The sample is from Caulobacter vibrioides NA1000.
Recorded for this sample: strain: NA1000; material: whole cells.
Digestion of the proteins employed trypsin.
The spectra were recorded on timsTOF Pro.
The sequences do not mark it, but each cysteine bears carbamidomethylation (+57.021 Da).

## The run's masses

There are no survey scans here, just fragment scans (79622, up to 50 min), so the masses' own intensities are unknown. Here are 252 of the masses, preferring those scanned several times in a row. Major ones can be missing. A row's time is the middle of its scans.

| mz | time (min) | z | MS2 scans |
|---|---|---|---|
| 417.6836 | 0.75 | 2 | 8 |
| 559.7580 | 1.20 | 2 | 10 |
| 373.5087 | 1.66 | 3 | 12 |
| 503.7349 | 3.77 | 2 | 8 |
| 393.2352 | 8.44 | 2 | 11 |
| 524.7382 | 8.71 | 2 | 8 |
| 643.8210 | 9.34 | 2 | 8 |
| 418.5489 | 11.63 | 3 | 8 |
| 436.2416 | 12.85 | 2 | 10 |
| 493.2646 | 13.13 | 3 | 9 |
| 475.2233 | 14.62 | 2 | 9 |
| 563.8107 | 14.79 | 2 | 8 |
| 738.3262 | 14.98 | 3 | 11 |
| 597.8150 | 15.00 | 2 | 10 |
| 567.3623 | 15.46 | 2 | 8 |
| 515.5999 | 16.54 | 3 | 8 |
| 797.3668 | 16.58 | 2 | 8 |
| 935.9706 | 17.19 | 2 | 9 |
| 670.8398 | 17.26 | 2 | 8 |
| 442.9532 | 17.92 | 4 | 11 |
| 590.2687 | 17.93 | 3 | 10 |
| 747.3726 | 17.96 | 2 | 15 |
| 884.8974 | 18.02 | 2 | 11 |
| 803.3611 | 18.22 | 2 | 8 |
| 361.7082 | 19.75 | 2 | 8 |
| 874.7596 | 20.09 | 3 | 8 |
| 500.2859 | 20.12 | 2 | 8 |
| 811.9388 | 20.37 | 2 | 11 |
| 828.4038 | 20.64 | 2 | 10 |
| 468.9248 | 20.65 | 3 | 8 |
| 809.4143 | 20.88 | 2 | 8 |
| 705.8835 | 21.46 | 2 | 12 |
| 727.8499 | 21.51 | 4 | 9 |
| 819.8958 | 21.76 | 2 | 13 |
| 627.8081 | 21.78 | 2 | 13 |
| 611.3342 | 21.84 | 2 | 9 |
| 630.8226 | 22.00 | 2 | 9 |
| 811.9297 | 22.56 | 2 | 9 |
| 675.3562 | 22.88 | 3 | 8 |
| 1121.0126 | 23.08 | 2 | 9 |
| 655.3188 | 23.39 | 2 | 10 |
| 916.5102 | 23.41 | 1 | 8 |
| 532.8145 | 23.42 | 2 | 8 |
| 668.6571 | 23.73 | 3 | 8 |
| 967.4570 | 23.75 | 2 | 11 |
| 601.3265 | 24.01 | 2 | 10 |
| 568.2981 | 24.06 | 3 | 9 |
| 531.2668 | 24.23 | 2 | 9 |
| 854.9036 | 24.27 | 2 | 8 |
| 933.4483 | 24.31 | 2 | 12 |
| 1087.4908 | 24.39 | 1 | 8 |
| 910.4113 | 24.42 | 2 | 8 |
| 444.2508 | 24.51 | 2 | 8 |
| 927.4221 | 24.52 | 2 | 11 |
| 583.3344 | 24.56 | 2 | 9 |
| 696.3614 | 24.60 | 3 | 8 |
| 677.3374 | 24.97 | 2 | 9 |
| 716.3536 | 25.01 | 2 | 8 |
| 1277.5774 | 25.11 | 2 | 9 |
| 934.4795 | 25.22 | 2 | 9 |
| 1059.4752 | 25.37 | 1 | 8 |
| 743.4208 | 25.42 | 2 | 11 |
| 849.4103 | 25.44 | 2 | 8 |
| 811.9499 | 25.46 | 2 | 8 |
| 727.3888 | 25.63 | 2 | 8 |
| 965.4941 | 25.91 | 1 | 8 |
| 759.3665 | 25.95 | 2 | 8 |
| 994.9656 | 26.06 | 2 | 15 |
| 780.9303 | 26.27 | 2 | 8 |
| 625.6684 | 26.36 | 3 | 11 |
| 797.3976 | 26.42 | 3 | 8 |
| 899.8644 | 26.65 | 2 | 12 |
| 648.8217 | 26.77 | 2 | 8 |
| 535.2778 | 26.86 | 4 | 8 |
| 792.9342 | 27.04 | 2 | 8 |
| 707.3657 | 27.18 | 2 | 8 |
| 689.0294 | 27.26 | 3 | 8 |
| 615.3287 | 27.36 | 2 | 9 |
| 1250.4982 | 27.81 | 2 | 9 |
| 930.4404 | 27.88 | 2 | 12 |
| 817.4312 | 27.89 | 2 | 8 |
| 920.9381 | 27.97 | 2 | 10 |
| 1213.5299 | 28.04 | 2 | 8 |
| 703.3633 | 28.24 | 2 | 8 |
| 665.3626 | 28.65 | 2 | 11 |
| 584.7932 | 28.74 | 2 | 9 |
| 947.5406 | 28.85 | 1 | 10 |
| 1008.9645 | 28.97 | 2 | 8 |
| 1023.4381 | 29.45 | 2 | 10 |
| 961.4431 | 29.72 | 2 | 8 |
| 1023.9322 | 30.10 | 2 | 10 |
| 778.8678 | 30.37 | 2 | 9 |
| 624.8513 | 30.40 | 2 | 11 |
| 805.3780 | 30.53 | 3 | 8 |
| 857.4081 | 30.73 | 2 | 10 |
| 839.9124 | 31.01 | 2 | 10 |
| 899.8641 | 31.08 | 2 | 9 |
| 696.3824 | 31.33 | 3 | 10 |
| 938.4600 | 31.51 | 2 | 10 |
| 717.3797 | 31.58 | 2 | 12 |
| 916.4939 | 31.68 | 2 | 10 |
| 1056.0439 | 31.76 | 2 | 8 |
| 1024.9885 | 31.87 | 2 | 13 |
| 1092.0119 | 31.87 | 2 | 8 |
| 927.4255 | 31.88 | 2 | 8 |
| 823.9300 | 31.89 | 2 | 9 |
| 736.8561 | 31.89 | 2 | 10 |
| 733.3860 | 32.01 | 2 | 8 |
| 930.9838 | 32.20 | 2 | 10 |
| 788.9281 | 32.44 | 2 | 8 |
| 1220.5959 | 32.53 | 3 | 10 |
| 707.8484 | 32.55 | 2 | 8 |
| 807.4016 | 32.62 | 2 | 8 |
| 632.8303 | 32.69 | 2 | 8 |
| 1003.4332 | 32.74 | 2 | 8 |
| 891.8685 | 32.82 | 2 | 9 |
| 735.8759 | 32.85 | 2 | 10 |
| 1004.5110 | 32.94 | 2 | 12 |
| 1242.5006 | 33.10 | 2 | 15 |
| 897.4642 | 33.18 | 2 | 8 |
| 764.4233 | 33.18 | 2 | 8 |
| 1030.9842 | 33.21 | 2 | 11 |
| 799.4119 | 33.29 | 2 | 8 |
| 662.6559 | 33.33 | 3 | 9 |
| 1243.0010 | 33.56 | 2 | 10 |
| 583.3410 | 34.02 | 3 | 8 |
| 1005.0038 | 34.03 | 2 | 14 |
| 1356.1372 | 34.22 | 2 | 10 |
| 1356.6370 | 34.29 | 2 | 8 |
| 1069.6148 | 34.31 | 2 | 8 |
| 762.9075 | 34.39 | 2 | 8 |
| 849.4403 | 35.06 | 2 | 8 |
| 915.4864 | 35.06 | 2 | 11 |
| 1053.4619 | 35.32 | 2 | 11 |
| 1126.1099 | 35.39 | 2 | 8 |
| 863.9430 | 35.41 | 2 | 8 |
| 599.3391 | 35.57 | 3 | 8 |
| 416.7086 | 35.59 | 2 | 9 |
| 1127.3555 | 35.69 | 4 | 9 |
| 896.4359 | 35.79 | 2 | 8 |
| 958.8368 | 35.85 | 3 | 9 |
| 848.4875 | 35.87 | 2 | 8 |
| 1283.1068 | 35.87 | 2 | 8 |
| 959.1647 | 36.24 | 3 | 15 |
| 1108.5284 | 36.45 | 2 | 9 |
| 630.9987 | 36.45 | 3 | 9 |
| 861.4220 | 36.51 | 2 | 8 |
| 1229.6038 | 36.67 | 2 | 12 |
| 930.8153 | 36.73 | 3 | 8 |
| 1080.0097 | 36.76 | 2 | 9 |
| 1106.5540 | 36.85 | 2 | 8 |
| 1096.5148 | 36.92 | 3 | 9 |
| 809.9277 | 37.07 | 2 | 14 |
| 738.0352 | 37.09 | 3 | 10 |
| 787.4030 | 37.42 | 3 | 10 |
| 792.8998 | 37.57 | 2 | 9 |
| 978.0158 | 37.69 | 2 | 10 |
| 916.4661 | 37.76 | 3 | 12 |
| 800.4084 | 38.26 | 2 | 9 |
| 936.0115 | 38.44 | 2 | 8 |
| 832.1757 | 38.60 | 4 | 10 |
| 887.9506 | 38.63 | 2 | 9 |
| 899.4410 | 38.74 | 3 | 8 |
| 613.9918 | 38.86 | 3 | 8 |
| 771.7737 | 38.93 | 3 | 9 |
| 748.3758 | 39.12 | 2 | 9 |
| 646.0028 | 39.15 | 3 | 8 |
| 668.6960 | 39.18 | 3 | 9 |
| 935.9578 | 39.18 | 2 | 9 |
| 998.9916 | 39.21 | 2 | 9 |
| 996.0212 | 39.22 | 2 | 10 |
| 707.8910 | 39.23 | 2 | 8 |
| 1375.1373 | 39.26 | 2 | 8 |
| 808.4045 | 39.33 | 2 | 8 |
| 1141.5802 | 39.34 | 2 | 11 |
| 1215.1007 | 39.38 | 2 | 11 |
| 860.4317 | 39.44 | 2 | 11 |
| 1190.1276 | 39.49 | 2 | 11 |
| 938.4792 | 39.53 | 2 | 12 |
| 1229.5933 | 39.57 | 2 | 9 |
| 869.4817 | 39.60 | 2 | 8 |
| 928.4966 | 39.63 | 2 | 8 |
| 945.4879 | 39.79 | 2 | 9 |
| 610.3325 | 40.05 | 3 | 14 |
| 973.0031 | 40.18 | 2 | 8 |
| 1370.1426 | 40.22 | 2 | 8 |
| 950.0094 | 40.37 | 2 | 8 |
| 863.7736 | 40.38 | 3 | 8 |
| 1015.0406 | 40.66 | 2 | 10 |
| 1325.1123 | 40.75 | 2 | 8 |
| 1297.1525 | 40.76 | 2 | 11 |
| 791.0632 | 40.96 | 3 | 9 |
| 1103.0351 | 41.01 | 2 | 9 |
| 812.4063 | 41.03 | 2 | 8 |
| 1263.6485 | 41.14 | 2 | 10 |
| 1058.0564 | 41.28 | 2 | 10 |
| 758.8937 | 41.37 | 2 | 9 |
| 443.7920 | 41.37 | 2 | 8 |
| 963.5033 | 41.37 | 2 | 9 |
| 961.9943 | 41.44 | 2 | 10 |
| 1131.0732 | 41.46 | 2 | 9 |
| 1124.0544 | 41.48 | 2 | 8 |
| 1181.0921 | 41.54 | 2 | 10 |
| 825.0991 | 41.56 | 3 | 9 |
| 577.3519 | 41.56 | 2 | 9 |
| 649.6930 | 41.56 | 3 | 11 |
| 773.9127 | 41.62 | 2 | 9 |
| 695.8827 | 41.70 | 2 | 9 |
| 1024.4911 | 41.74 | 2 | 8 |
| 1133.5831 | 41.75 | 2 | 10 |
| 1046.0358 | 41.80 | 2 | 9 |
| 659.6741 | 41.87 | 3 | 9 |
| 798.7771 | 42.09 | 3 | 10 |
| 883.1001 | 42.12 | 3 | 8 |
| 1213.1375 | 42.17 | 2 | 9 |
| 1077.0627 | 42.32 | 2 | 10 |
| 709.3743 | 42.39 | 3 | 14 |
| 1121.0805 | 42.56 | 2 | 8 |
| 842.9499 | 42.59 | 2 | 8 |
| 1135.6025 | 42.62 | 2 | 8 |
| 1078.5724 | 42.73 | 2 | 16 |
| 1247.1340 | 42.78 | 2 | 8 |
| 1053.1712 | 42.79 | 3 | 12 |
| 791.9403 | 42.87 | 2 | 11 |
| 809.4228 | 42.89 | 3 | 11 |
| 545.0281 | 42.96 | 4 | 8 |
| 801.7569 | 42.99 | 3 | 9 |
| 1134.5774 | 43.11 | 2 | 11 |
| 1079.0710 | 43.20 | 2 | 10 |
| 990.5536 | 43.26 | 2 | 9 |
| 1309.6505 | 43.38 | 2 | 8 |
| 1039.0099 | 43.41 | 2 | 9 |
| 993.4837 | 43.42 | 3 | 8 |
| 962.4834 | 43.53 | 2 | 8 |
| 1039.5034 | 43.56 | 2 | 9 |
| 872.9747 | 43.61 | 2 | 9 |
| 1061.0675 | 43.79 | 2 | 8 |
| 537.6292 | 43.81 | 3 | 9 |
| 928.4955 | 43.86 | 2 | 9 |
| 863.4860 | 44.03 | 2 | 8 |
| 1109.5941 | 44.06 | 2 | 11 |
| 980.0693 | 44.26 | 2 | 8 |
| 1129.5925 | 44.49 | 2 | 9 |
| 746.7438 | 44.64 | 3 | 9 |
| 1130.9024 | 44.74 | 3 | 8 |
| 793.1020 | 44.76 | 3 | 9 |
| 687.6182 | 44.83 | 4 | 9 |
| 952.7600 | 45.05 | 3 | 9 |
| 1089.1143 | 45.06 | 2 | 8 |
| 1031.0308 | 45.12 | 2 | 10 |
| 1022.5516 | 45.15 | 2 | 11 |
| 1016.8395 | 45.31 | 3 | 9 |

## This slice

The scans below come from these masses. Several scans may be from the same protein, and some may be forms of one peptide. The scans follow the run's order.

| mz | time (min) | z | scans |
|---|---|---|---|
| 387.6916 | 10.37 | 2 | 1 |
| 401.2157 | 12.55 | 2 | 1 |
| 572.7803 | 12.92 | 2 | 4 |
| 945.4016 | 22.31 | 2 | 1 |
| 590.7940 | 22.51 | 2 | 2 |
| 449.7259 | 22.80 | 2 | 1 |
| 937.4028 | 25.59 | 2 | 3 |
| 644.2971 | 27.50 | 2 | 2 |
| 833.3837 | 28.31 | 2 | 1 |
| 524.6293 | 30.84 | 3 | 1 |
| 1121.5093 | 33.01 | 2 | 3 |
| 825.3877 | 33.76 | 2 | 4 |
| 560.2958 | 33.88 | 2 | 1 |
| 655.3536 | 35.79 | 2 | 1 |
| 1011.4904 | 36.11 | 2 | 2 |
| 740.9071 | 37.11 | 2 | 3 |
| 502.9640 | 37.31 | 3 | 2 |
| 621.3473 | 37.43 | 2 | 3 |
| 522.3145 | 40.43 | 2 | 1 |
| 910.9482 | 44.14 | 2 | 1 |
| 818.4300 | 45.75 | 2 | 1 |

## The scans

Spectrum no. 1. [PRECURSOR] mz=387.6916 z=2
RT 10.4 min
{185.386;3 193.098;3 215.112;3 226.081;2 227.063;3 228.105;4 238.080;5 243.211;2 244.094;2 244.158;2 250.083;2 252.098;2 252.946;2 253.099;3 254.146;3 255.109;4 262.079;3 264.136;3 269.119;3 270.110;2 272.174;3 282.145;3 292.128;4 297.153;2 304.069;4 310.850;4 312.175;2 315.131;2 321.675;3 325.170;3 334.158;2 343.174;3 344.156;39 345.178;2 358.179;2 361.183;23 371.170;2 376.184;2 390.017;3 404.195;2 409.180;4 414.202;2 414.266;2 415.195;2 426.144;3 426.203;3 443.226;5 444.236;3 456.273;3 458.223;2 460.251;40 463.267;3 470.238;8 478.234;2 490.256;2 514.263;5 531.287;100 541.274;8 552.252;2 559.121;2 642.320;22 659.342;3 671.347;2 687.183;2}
Candidate: DQAVGER
Chance of being right: 98%
Identified fragments: 531.287 is y(5), 460.251 is y(4), 344.156 is y(3)-NH3, 361.183 is y(3), 642.320 is y(6)-NH3, 443.226 is y(4)-NH3, 514.263 is y(5)-NH3, 659.342 is y(6), 227.063 is b(2)-NH3, 343.174 is y(3)-H2O, 315.131 is b(3), 414.202 is b(4), 244.094 is b(2), 226.081 is b(2)-H2O

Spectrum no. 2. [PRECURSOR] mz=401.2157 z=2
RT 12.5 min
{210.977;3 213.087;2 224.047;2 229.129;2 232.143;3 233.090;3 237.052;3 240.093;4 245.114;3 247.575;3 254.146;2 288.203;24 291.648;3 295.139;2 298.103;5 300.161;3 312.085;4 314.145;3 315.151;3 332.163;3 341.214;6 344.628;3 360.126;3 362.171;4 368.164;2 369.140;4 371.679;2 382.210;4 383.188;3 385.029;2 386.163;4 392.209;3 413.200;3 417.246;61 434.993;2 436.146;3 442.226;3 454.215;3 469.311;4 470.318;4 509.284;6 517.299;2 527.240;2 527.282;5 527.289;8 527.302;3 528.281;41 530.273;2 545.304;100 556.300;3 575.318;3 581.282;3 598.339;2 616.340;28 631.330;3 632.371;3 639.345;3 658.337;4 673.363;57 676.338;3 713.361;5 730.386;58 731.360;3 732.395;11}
Candidate: AGGAQEIR
Chance of being right: 99%
Identified fragments: 545.304 is y(4), 417.246 is y(3), 730.386 is y(7), 673.363 is y(6), 528.281 is y(4)-NH3, 616.340 is y(5), 288.203 is y(2), 527.289 is y(4)-H2O, 713.361 is y(7)-NH3, 392.209 is precursor-H2O^2, 314.145 is internal GGAQ, 300.161 is y(5)-NH3^2, 442.226 is internal AQEI

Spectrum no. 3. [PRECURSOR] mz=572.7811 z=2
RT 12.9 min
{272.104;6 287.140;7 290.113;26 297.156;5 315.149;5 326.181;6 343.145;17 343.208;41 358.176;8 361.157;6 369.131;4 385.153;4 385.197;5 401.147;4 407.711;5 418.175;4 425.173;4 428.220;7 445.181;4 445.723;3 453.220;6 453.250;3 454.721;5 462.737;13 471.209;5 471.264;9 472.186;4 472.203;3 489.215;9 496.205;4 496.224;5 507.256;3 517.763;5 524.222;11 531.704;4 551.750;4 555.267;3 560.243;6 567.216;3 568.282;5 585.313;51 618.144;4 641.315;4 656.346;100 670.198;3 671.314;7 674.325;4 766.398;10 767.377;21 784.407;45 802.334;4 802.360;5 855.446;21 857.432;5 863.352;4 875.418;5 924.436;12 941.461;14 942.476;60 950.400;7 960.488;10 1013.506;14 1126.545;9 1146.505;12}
Candidate: MASAQANQPAR
Chance of being right: 99%
Identified fragments: 656.346 is y(6), 942.476 is y(9), 585.313 is y(5), 784.407 is y(7), 343.208 is y(3), 290.113 is b(3), 767.377 is y(7)-NH3, 855.446 is y(8), 343.145 is b(4)-H2O, 1013.506 is y(10), 462.737 is y(9)-H2O^2, 471.264 is y(4), 489.215 is b(5), 428.220 is y(8)^2, 560.243 is b(6), 326.181 is y(3)-NH3, 361.157 is b(4), 272.104 is b(3)-H2O, 471.209 is b(5)-H2O, 568.282 is y(5)-NH3, 802.360 is b(8), 297.156 is internal QPA, 472.186 is b(5)-NH3, 507.256 is y(10)^2

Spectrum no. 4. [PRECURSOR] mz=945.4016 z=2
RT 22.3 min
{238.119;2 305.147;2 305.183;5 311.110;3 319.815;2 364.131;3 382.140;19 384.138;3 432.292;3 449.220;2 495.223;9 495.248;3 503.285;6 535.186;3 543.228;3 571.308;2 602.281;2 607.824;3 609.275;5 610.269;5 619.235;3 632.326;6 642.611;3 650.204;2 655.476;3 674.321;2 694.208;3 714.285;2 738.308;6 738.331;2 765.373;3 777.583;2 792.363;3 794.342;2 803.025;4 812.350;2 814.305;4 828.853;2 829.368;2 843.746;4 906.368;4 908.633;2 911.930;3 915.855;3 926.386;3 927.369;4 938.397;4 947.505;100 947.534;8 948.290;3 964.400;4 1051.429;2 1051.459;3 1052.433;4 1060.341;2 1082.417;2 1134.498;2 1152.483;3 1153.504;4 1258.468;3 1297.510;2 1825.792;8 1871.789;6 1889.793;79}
Candidate: AYM[Oxidation]INETSGDCEPTSAK
Chance of being right: 99%
Identified fragments: 1889.793 is precursor, 382.140 is b(3), 495.223 is b(4), 503.285 is y(5), 738.308 is b(6), 632.326 is y(6), 609.275 is b(5), 305.183 is y(3), 964.400 is y(9), 1152.483 is y(11), 1258.468 is b(11), 364.131 is b(3)-H2O, 926.386 is b(8), 792.363 is y(7), 1051.429 is y(10)

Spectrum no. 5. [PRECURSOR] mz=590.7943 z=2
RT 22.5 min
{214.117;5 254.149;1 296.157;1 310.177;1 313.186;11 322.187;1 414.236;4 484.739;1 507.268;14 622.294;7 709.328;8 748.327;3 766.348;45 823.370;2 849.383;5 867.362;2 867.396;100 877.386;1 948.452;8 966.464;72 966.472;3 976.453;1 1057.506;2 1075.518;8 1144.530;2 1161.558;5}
Candidate: none found
Part of the spectrum fits: NVVTGSDGQFR, 2+, precursor 590.29. Ions: 214.117 is b(2), 313.186 is b(3), 322.187 is y(2), 414.236 is b(4), 507.268 is y(4), 622.294 is y(5), 709.328 is y(6), 766.348 is y(7), 867.396 is y(8), 966.464 is y(9)

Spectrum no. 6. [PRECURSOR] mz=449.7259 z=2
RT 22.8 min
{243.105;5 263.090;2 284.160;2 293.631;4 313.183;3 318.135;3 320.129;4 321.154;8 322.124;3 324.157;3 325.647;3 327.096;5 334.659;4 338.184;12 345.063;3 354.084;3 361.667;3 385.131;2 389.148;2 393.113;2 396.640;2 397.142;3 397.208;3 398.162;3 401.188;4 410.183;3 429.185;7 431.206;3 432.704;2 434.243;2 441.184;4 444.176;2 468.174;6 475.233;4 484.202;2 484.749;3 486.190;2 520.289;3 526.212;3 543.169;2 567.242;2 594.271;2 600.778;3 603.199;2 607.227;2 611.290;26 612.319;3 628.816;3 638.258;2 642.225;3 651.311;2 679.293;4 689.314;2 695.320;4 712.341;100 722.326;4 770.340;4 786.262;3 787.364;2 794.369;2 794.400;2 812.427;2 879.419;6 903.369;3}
Candidate: SVTCLYR
Chance of being right: 90%
Identified fragments: 712.341 is y(5), 611.290 is y(4), 338.184 is y(2), 321.154 is y(2)-NH3, 695.320 is y(5)-NH3, 397.208 is y(6)-H2O^2, 794.400 is y(6)-NH3, 434.243 is y(3)-NH3, 594.271 is y(4)-NH3

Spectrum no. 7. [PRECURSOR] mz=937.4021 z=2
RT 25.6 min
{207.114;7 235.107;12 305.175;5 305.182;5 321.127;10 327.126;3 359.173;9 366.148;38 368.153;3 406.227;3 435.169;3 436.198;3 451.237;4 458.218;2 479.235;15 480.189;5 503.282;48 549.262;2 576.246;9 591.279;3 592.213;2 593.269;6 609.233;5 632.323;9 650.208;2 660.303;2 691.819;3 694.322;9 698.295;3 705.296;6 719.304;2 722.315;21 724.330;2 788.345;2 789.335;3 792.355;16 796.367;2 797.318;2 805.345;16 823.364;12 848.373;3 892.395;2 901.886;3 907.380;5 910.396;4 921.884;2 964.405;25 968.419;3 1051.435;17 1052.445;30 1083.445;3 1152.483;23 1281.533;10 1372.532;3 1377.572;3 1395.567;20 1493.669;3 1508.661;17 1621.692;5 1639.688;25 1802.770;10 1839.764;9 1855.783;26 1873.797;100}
Relative to scan 4, this peptide measures about 16.00 Da lighter. Shared peaks include scan 4's y(3), y(5), y(6), y(7), y(9), y(10) and y(11). Shifted by that mass: scan 4's b(3) to 366.148, b(4) to 479.235, b(5) to 593.269, b(6) to 722.315, b(8) to 910.396.
Candidate: AYMINETSGDCEPTSAK
Chance of being right: 99%
Identified fragments: 1873.797 is precursor, 503.282 is y(5), 366.148 is b(3), 1639.688 is y(15), 964.405 is y(9), 1152.483 is y(11), 722.315 is b(6), 1395.567 is y(13), 1508.661 is y(14), 1051.435 is y(10), 805.345 is b(7)-H2O, 792.355 is y(7), 479.235 is b(4), 823.364 is b(7), 235.107 is b(2), 1281.533 is y(12), 1802.770 is y(16), 694.322 is a(6), 576.246 is b(5)-NH3, 632.323 is y(6), 359.173 is internal MIN, 207.114 is a(2), 593.269 is b(5), 705.296 is b(6)-NH3, 1621.692 is y(15)-H2O, 907.380 is y(8), 305.182 is y(3), 910.396 is b(8), 451.237 is a(4), 1377.572 is y(13)-H2O, 406.227 is y(4), 698.295 is y(13)^2, 901.886 is y(16)^2, 892.395 is b(8)-H2O

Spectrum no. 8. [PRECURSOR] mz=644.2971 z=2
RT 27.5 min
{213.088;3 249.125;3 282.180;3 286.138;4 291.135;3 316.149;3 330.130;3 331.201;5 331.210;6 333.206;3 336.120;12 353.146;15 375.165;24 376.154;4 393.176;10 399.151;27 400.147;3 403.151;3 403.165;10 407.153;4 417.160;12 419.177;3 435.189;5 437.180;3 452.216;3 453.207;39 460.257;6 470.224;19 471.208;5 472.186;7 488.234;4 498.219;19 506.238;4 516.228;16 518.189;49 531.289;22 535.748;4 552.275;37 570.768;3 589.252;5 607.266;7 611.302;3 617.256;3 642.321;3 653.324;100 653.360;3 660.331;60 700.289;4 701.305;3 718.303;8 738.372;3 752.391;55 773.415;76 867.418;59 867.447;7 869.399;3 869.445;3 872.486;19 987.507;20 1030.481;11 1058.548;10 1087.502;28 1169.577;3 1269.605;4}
Candidate: EAGYDVTVYDR
Chance of being right: 99%
Identified fragments: 653.324 is y(5), 867.418 is y(7), 752.391 is y(6), 518.189 is b(5)-H2O, 453.207 is y(3), 552.275 is y(4), 1087.502 is y(9), 336.120 is internal GYD, 1030.481 is y(8), 718.303 is b(7)-H2O, 435.189 is internal GYDV, 407.153 is internal AGYD, 570.768 is y(10)-H2O^2, 617.256 is b(6)-H2O, 316.149 is internal DVT
Looks chimeric with: ETADVIEAEGVR, 2+, precursor 644.82. Ions: 331.210 is y(3), 417.160 is b(4), 516.228 is b(5), 531.289 is y(5), 660.331 is y(6), 773.415 is y(7), 872.486 is y(8), 987.507 is y(9), 1058.548 is y(10)

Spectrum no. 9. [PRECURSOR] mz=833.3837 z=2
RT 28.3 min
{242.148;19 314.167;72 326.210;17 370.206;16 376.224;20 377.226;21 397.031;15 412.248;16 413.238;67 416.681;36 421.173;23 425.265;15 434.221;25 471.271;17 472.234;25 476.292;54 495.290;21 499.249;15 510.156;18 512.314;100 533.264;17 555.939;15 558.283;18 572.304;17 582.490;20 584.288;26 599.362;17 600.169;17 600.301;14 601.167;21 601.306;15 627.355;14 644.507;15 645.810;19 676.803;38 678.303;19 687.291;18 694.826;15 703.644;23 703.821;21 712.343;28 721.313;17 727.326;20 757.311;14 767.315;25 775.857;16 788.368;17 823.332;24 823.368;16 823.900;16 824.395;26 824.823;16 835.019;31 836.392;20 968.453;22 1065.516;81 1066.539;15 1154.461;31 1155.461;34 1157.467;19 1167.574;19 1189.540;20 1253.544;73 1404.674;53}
Candidate: DVVVVGGGDTAM[Oxidation]DCVR
Chance of being right: 90%
Identified fragments: 512.314 is b(5), 1253.544 is y(12), 314.167 is b(3), 413.238 is b(4), 676.803 is y(13)^2, 1155.461 is y(11) isotope, 1154.461 is y(11), 434.221 is y(3), 767.315 is y(6), 775.857 is y(15)^2

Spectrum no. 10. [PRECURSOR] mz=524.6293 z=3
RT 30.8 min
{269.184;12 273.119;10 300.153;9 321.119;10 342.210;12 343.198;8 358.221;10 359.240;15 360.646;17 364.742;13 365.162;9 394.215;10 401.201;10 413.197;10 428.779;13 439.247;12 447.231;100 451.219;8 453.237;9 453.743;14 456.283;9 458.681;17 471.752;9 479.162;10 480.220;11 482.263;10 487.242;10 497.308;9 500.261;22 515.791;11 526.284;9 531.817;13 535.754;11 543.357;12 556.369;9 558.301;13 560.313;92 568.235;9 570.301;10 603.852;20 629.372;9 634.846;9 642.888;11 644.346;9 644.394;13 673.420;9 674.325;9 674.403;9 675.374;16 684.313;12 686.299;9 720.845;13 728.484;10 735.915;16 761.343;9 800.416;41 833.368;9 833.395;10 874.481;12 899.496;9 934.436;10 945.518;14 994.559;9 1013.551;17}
Candidate: TGEIVKGDVLLGSQR
Chance of being right: 99%
Identified fragments: 447.231 is y(4), 560.313 is y(5), 800.416 is b(8), 735.915 is y(14)^2, 642.888 is y(12)^2, 273.119 is internal GSQ, 401.201 is b(4), 482.263 is b(5)-H2O, 300.153 is internal GEI, 899.496 is b(9), 994.559 is b(10)-H2O, 343.198 is b(7)^2

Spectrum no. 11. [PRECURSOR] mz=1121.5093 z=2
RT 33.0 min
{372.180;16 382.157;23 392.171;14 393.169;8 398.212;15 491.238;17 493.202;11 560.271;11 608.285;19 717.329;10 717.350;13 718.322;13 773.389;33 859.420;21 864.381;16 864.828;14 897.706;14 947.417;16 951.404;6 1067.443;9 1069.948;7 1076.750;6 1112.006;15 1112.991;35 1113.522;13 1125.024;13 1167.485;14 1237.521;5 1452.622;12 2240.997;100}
Candidate: LEEAYALSQATNSM[Oxidation]PEVCGR
Chance of being right: 90%
Identified fragments: 1112.991 is precursor-NH3^2, 859.420 is b(8)-H2O, 491.238 is y(4), 864.381 is y(7), 372.180 is b(3), 392.171 is y(3), 1452.622 is y(13), 717.329 is y(6), 951.404 is y(8), 1237.521 is y(11)

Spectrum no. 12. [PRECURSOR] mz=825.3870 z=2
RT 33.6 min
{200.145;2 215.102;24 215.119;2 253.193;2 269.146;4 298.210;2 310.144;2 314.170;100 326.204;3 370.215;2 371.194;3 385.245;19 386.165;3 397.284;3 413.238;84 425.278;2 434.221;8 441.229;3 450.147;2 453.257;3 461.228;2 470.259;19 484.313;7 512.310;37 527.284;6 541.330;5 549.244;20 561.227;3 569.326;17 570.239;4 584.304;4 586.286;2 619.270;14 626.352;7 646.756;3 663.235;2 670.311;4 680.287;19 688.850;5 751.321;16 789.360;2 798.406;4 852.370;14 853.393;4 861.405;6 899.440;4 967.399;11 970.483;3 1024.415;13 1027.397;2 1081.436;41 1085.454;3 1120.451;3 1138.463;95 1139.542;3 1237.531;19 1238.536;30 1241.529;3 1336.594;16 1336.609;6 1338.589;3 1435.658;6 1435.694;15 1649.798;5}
Against scan 9, this peptide measures about 15.99 Da lighter. Recurring here: that scan's b(3), b(4), b(5) and y(3). Shifted by that mass: scan 9's y(6) to 751.321, y(11) to 1138.463, y(12) to 1237.531.
Candidate: DVVVVGGGDTAMDCVR
Chance of being right: 99%
Identified fragments: 314.170 is b(3), 1138.463 is y(11), 413.238 is b(4), 1081.436 is y(10), 512.310 is b(5), 215.102 is b(2), 549.244 is y(4), 1237.531 is y(12), 385.245 is a(4), 680.287 is y(5), 569.326 is b(6), 751.321 is y(6), 1336.594 is y(13), 619.270 is y(12)^2, 852.370 is y(7), 1024.415 is y(9), 967.399 is y(8), 434.221 is y(3), 626.352 is b(7), 484.313 is a(5), 1435.658 is y(14), 541.330 is a(6), 899.440 is b(10), 798.406 is b(9), 561.227 is y(11)-NH3^2, 970.483 is b(11), 1120.451 is y(11)-H2O, 298.210 is internal VVV

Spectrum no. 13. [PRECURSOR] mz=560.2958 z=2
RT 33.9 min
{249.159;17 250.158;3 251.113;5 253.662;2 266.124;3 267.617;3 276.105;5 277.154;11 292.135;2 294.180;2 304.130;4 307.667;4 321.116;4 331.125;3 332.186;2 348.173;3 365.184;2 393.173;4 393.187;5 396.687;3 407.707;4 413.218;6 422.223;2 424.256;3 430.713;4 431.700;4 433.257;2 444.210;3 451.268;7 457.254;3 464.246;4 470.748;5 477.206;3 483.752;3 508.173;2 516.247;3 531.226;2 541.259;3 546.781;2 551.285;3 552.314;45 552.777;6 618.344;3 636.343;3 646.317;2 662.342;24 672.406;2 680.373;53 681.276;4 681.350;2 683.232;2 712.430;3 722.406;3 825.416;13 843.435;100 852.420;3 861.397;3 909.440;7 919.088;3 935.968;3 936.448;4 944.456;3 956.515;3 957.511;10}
Candidate: YLYQTYLR
Chance of being right: 99%
Identified fragments: 843.435 is y(6), 680.373 is y(5), 552.314 is y(4), 249.159 is a(2), 825.416 is y(6)-H2O, 277.154 is b(2), 451.268 is y(3), 413.218 is y(6)-H2O^2, 956.515 is y(7), 551.285 is precursor-H2O^2, 433.257 is y(3)-H2O, 422.223 is y(6)^2

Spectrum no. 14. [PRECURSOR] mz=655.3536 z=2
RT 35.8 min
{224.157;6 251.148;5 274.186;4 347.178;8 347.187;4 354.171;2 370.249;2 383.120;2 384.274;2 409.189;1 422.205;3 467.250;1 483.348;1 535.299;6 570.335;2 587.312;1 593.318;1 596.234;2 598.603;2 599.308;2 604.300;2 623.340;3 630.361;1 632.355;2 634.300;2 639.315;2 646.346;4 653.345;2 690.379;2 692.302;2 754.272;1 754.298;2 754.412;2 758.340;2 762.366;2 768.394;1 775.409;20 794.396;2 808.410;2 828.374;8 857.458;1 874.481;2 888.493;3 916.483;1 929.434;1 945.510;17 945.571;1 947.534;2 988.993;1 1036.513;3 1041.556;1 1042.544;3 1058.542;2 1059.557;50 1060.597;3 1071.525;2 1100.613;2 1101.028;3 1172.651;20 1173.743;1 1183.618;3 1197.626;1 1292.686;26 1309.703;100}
Candidate: HLNGLSWVEVR
Chance of being right: 99%
Identified fragments: 1309.703 is precursor, 1059.557 is y(9), 775.409 is y(6), 1172.651 is y(10), 945.510 is y(8), 535.299 is b(5), 251.148 is b(2), 347.187 is b(3)-H2O, 274.186 is y(2), 646.346 is precursor-H2O^2, 888.493 is y(7), 1036.513 is b(9), 1042.544 is y(9)-NH3, 808.410 is b(7), 1041.556 is y(9)-H2O

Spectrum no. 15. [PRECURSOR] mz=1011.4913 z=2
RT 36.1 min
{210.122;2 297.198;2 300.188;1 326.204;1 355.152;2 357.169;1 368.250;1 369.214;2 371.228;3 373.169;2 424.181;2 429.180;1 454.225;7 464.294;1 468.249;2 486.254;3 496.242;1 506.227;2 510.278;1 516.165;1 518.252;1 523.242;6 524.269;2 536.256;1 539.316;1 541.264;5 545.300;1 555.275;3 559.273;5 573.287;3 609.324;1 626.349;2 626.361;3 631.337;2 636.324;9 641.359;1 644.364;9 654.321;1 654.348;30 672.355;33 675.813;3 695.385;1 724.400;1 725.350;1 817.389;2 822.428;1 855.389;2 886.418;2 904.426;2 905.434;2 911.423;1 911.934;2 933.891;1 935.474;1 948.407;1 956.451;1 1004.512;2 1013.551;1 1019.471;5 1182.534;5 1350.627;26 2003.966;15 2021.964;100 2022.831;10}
Candidate: LSLGDSVPAYDSGELNAEGK
Chance of being right: 99%
Identified fragments: 2021.964 is precursor, 672.355 is b(7), 654.348 is b(7)-H2O, 1350.627 is y(13), 644.364 is a(7), 1182.534 is y(11), 1019.471 is y(10), 573.287 is b(6), 555.275 is b(6)-H2O, 371.228 is b(4), 486.254 is b(5), 675.813 is y(13)^2, 373.169 is internal SLGD, 904.426 is y(9), 631.337 is y(6), 468.249 is b(5)-H2O, 886.418 is y(9)-H2O, 817.389 is y(8), 518.252 is y(5), 725.350 is y(14)^2, 822.428 is b(9)-H2O, 911.423 is y(18)^2

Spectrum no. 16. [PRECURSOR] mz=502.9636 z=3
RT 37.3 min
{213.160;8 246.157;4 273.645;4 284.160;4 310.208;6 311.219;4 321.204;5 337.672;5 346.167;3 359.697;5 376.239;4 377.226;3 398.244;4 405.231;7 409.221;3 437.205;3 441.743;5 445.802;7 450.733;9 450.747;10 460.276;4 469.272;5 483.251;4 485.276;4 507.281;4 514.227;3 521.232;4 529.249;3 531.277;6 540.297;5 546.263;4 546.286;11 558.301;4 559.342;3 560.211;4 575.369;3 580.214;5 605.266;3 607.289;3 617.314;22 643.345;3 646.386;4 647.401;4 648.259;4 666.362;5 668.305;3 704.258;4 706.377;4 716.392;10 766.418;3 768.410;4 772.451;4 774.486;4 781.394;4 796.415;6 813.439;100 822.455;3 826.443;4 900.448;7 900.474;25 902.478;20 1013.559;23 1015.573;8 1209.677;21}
Candidate: LLAPVLSPVAHYAR
Chance of being right: 99%
Identified fragments: 813.439 is y(7), 900.474 is y(8), 1013.559 is y(9), 617.314 is y(5), 1209.677 is y(11), 546.286 is y(4), 716.392 is y(6), 450.733 is y(8)^2, 213.160 is internal VL, 796.415 is y(7)-NH3, 507.281 is y(9)^2, 273.645 is y(4)^2, 246.157 is y(2), 284.160 is internal SPV, 529.249 is y(4)-NH3, 409.221 is y(3)

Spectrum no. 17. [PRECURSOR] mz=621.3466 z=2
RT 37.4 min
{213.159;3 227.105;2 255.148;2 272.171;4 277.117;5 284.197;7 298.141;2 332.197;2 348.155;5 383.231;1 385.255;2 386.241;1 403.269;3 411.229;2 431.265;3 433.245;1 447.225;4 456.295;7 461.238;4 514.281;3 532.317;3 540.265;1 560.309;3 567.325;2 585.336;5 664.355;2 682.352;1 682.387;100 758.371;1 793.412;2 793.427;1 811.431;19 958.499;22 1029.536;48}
Candidate: VIAFEPEAIPR
Chance of being right: 99%
Identified fragments: 682.387 is y(6), 1029.536 is y(9), 958.499 is y(8), 811.431 is y(7), 456.295 is y(4), 284.197 is b(3), 585.336 is y(5), 277.117 is internal FE, 348.155 is internal AFE, 272.171 is y(2), 461.238 is internal IAFE, 213.159 is b(2), 560.309 is b(5), 403.269 is a(4), 431.265 is b(4), 298.141 is internal PEA, 385.255 is y(3), 332.197 is internal IAF, 255.148 is y(2)-NH3, 567.325 is y(5)-H2O, 793.427 is y(7)-H2O

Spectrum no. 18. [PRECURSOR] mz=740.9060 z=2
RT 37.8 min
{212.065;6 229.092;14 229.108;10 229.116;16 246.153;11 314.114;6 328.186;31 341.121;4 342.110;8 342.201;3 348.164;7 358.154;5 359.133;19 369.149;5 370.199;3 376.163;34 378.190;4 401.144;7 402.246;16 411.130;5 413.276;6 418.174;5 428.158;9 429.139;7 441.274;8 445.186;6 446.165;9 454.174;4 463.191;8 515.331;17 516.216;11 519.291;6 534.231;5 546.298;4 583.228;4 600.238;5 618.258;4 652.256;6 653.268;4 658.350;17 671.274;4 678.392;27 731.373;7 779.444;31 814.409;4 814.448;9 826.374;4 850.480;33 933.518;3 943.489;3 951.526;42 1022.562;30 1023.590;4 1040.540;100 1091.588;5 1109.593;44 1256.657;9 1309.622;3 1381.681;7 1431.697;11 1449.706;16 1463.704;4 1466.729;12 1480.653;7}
Candidate: VEVLPEGVSPLDAR
Chance of being right: 99%
Identified fragments: 1040.540 is y(10), 328.186 is b(3), 658.350 is y(6), 229.116 is b(2), 246.153 is y(2), 814.448 is y(8), 441.274 is b(4), 413.276 is a(4), 342.201 is internal EVL, 943.489 is y(9)

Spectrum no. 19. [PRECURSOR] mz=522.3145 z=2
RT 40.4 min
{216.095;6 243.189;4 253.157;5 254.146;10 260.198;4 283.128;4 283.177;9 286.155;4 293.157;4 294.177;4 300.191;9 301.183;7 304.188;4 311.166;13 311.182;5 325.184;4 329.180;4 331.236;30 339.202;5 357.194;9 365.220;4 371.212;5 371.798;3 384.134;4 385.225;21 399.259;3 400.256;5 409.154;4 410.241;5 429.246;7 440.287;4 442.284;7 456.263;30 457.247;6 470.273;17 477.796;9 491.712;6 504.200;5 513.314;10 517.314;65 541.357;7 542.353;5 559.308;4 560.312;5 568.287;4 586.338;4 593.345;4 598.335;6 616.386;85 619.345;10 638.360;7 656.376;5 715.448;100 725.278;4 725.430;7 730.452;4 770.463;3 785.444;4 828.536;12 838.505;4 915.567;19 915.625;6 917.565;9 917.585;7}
Candidate: GASLVVWAIK
Chance of being right: 99%
Identified fragments: 715.448 is y(6), 616.386 is y(5), 517.314 is y(4), 331.236 is y(3), 456.263 is internal VVWA, 385.225 is internal VVW, 915.567 is y(8), 470.273 is internal VWAI, 311.166 is b(4)-H2O, 828.536 is y(7), 513.314 is precursor-H2O^2, 300.191 is internal SLV, 357.194 is internal VWA, 216.095 is b(3), 410.241 is b(5)-H2O, 286.155 is internal VW, 329.180 is b(4), 260.198 is y(2), 399.259 is internal SLVV

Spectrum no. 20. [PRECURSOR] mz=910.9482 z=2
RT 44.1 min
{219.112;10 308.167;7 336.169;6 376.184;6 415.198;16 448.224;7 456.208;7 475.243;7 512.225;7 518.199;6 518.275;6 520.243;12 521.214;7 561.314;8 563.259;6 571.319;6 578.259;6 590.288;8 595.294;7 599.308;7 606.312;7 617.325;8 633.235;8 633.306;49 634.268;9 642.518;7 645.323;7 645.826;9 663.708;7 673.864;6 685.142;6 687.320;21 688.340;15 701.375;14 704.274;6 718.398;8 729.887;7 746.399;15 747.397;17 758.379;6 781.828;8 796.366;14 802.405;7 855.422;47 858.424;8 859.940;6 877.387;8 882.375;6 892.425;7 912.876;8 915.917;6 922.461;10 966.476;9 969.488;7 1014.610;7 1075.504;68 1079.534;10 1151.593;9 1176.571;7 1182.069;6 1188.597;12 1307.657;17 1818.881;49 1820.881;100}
Candidate: FAIDWLYGPAPAGADEK
Chance of being right: 90%
Identified fragments: 1820.881 is precursor, 1075.504 is y(11), 633.306 is b(5), 855.422 is y(9), 687.320 is y(7), 415.198 is internal IDW, 746.399 is b(6), 1188.597 is y(12), 219.112 is b(2), 966.476 is b(8), 718.398 is a(6), 590.288 is y(6), 578.259 is internal DWLY, 758.379 is y(8)

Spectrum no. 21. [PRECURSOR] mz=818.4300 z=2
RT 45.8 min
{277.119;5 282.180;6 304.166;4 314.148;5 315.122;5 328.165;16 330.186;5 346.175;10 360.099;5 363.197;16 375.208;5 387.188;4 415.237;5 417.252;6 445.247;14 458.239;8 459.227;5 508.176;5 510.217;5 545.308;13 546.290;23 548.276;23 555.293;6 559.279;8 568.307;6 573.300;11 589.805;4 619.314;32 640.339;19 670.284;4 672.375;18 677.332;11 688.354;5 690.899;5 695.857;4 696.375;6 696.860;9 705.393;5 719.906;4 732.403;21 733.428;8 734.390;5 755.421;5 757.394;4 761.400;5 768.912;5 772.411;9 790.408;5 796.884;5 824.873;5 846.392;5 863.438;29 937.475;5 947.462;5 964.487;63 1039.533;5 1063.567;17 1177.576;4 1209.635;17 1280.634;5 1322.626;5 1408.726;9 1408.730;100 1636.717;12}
Candidate: NLPTFVTMLANATSR
Chance of being right: 99%
Identified fragments: 964.487 is y(9), 619.314 is y(6), 863.438 is y(8), 548.276 is y(5), 546.290 is internal PTFVT, 732.403 is y(7), 672.375 is b(6), 1063.567 is y(10), 363.197 is y(3), 445.247 is internal VTML, 545.308 is a(5), 573.300 is b(5), 677.332 is internal PTFVTM, 346.175 is y(3)-NH3, 1408.726 is y(13), 555.293 is b(5)-H2O, 947.462 is y(9)-NH3, 761.400 is y(14)^2, 695.857 is y(13)-H2O^2

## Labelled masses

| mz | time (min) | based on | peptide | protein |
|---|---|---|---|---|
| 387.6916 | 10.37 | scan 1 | DQAVGER | Methyltransferase (A0A0H3C6D5) |
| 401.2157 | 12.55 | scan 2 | AGGAQEIR | Uncharacterized protein (A0A0H3C8Q2) |
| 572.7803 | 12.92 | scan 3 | MASAQANQPAR | Uncharacterized protein (A0A0H3C8Q2) |
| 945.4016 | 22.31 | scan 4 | AYM[Oxidation]INETSGDCEPTSAK | Methyltransferase (A0A0H3C6D5) |
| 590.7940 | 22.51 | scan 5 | unlabelled | - |
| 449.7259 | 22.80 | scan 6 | SVTCLYR | gltD |
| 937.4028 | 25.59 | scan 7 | AYMINETSGDCEPTSAK | Methyltransferase (A0A0H3C6D5) |
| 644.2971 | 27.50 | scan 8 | EAGYDVTVYDR | gltD |
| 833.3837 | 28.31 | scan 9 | DVVVVGGGDTAM[Oxidation]DCVR | gltD |
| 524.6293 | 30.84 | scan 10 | TGEIVKGDVLLGSQR | Zinc-dependent metalloprotease, MMP subfamily 2 (A0A0H3CF07) |
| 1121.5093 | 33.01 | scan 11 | LEEAYALSQATNSM[Oxidation]PEVCGR | gltD |
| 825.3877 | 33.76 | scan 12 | DVVVVGGGDTAMDCVR | gltD |
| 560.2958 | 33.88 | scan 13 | YLYQTYLR | Zinc-dependent metalloprotease, MMP subfamily 2 (A0A0H3CF07) |
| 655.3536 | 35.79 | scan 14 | HLNGLSWVEVR | Methyltransferase (A0A0H3C6D5) |
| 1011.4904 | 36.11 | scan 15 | LSLGDSVPAYDSGELNAEGK | gltD |
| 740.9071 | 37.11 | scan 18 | VEVLPEGVSPLDAR | Zinc-dependent metalloprotease, MMP subfamily 2 (A0A0H3CF07) |
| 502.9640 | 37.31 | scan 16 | LLAPVLSPVAHYAR | Methyltransferase (A0A0H3C6D5) |
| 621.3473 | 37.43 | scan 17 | VIAFEPEAIPR | Methyltransferase (A0A0H3C6D5) |
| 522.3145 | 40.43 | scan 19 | GASLVVWAIK | gltD |
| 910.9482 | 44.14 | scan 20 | FAIDWLYGPAPAGADEK | Zinc-dependent metalloprotease, MMP subfamily 2 (A0A0H3CF07) |
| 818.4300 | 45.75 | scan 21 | NLPTFVTMLANATSR | Methyltransferase (A0A0H3C6D5) |

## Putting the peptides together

- Scans 1, 4, 7, 14, 16, 17 and 21: 6 peptides of Methyltransferase (CCNA_01056, A0A0H3C6D5). These scans cover residues 51-64, 195-209, 253-263, 271-288 and 393-409 of its 435 residues.
- Scans 2 and 3: 2 peptides of Uncharacterized protein (CCNA_02295, A0A0H3C8Q2). These scans cover residues 53-71 of its 106 residues.
- Scans 6, 8, 9, 11, 12, 15 and 19: 6 peptides of Glutamate synthase (NADPH) small chain GltD (gltD, A0A0H3CCY2). These scans cover residues 77-96, 168-178, 271-306, 315-321 and 447-456 of its 481 residues.
- Scans 10, 13, 18 and 20: 4 peptides of Zinc-dependent metalloprotease, MMP subfamily 2 (CCNA_03467, A0A0H3CF07). These scans cover residues 77-84, 341-354, 379-393 and 486-502 of its 834 residues.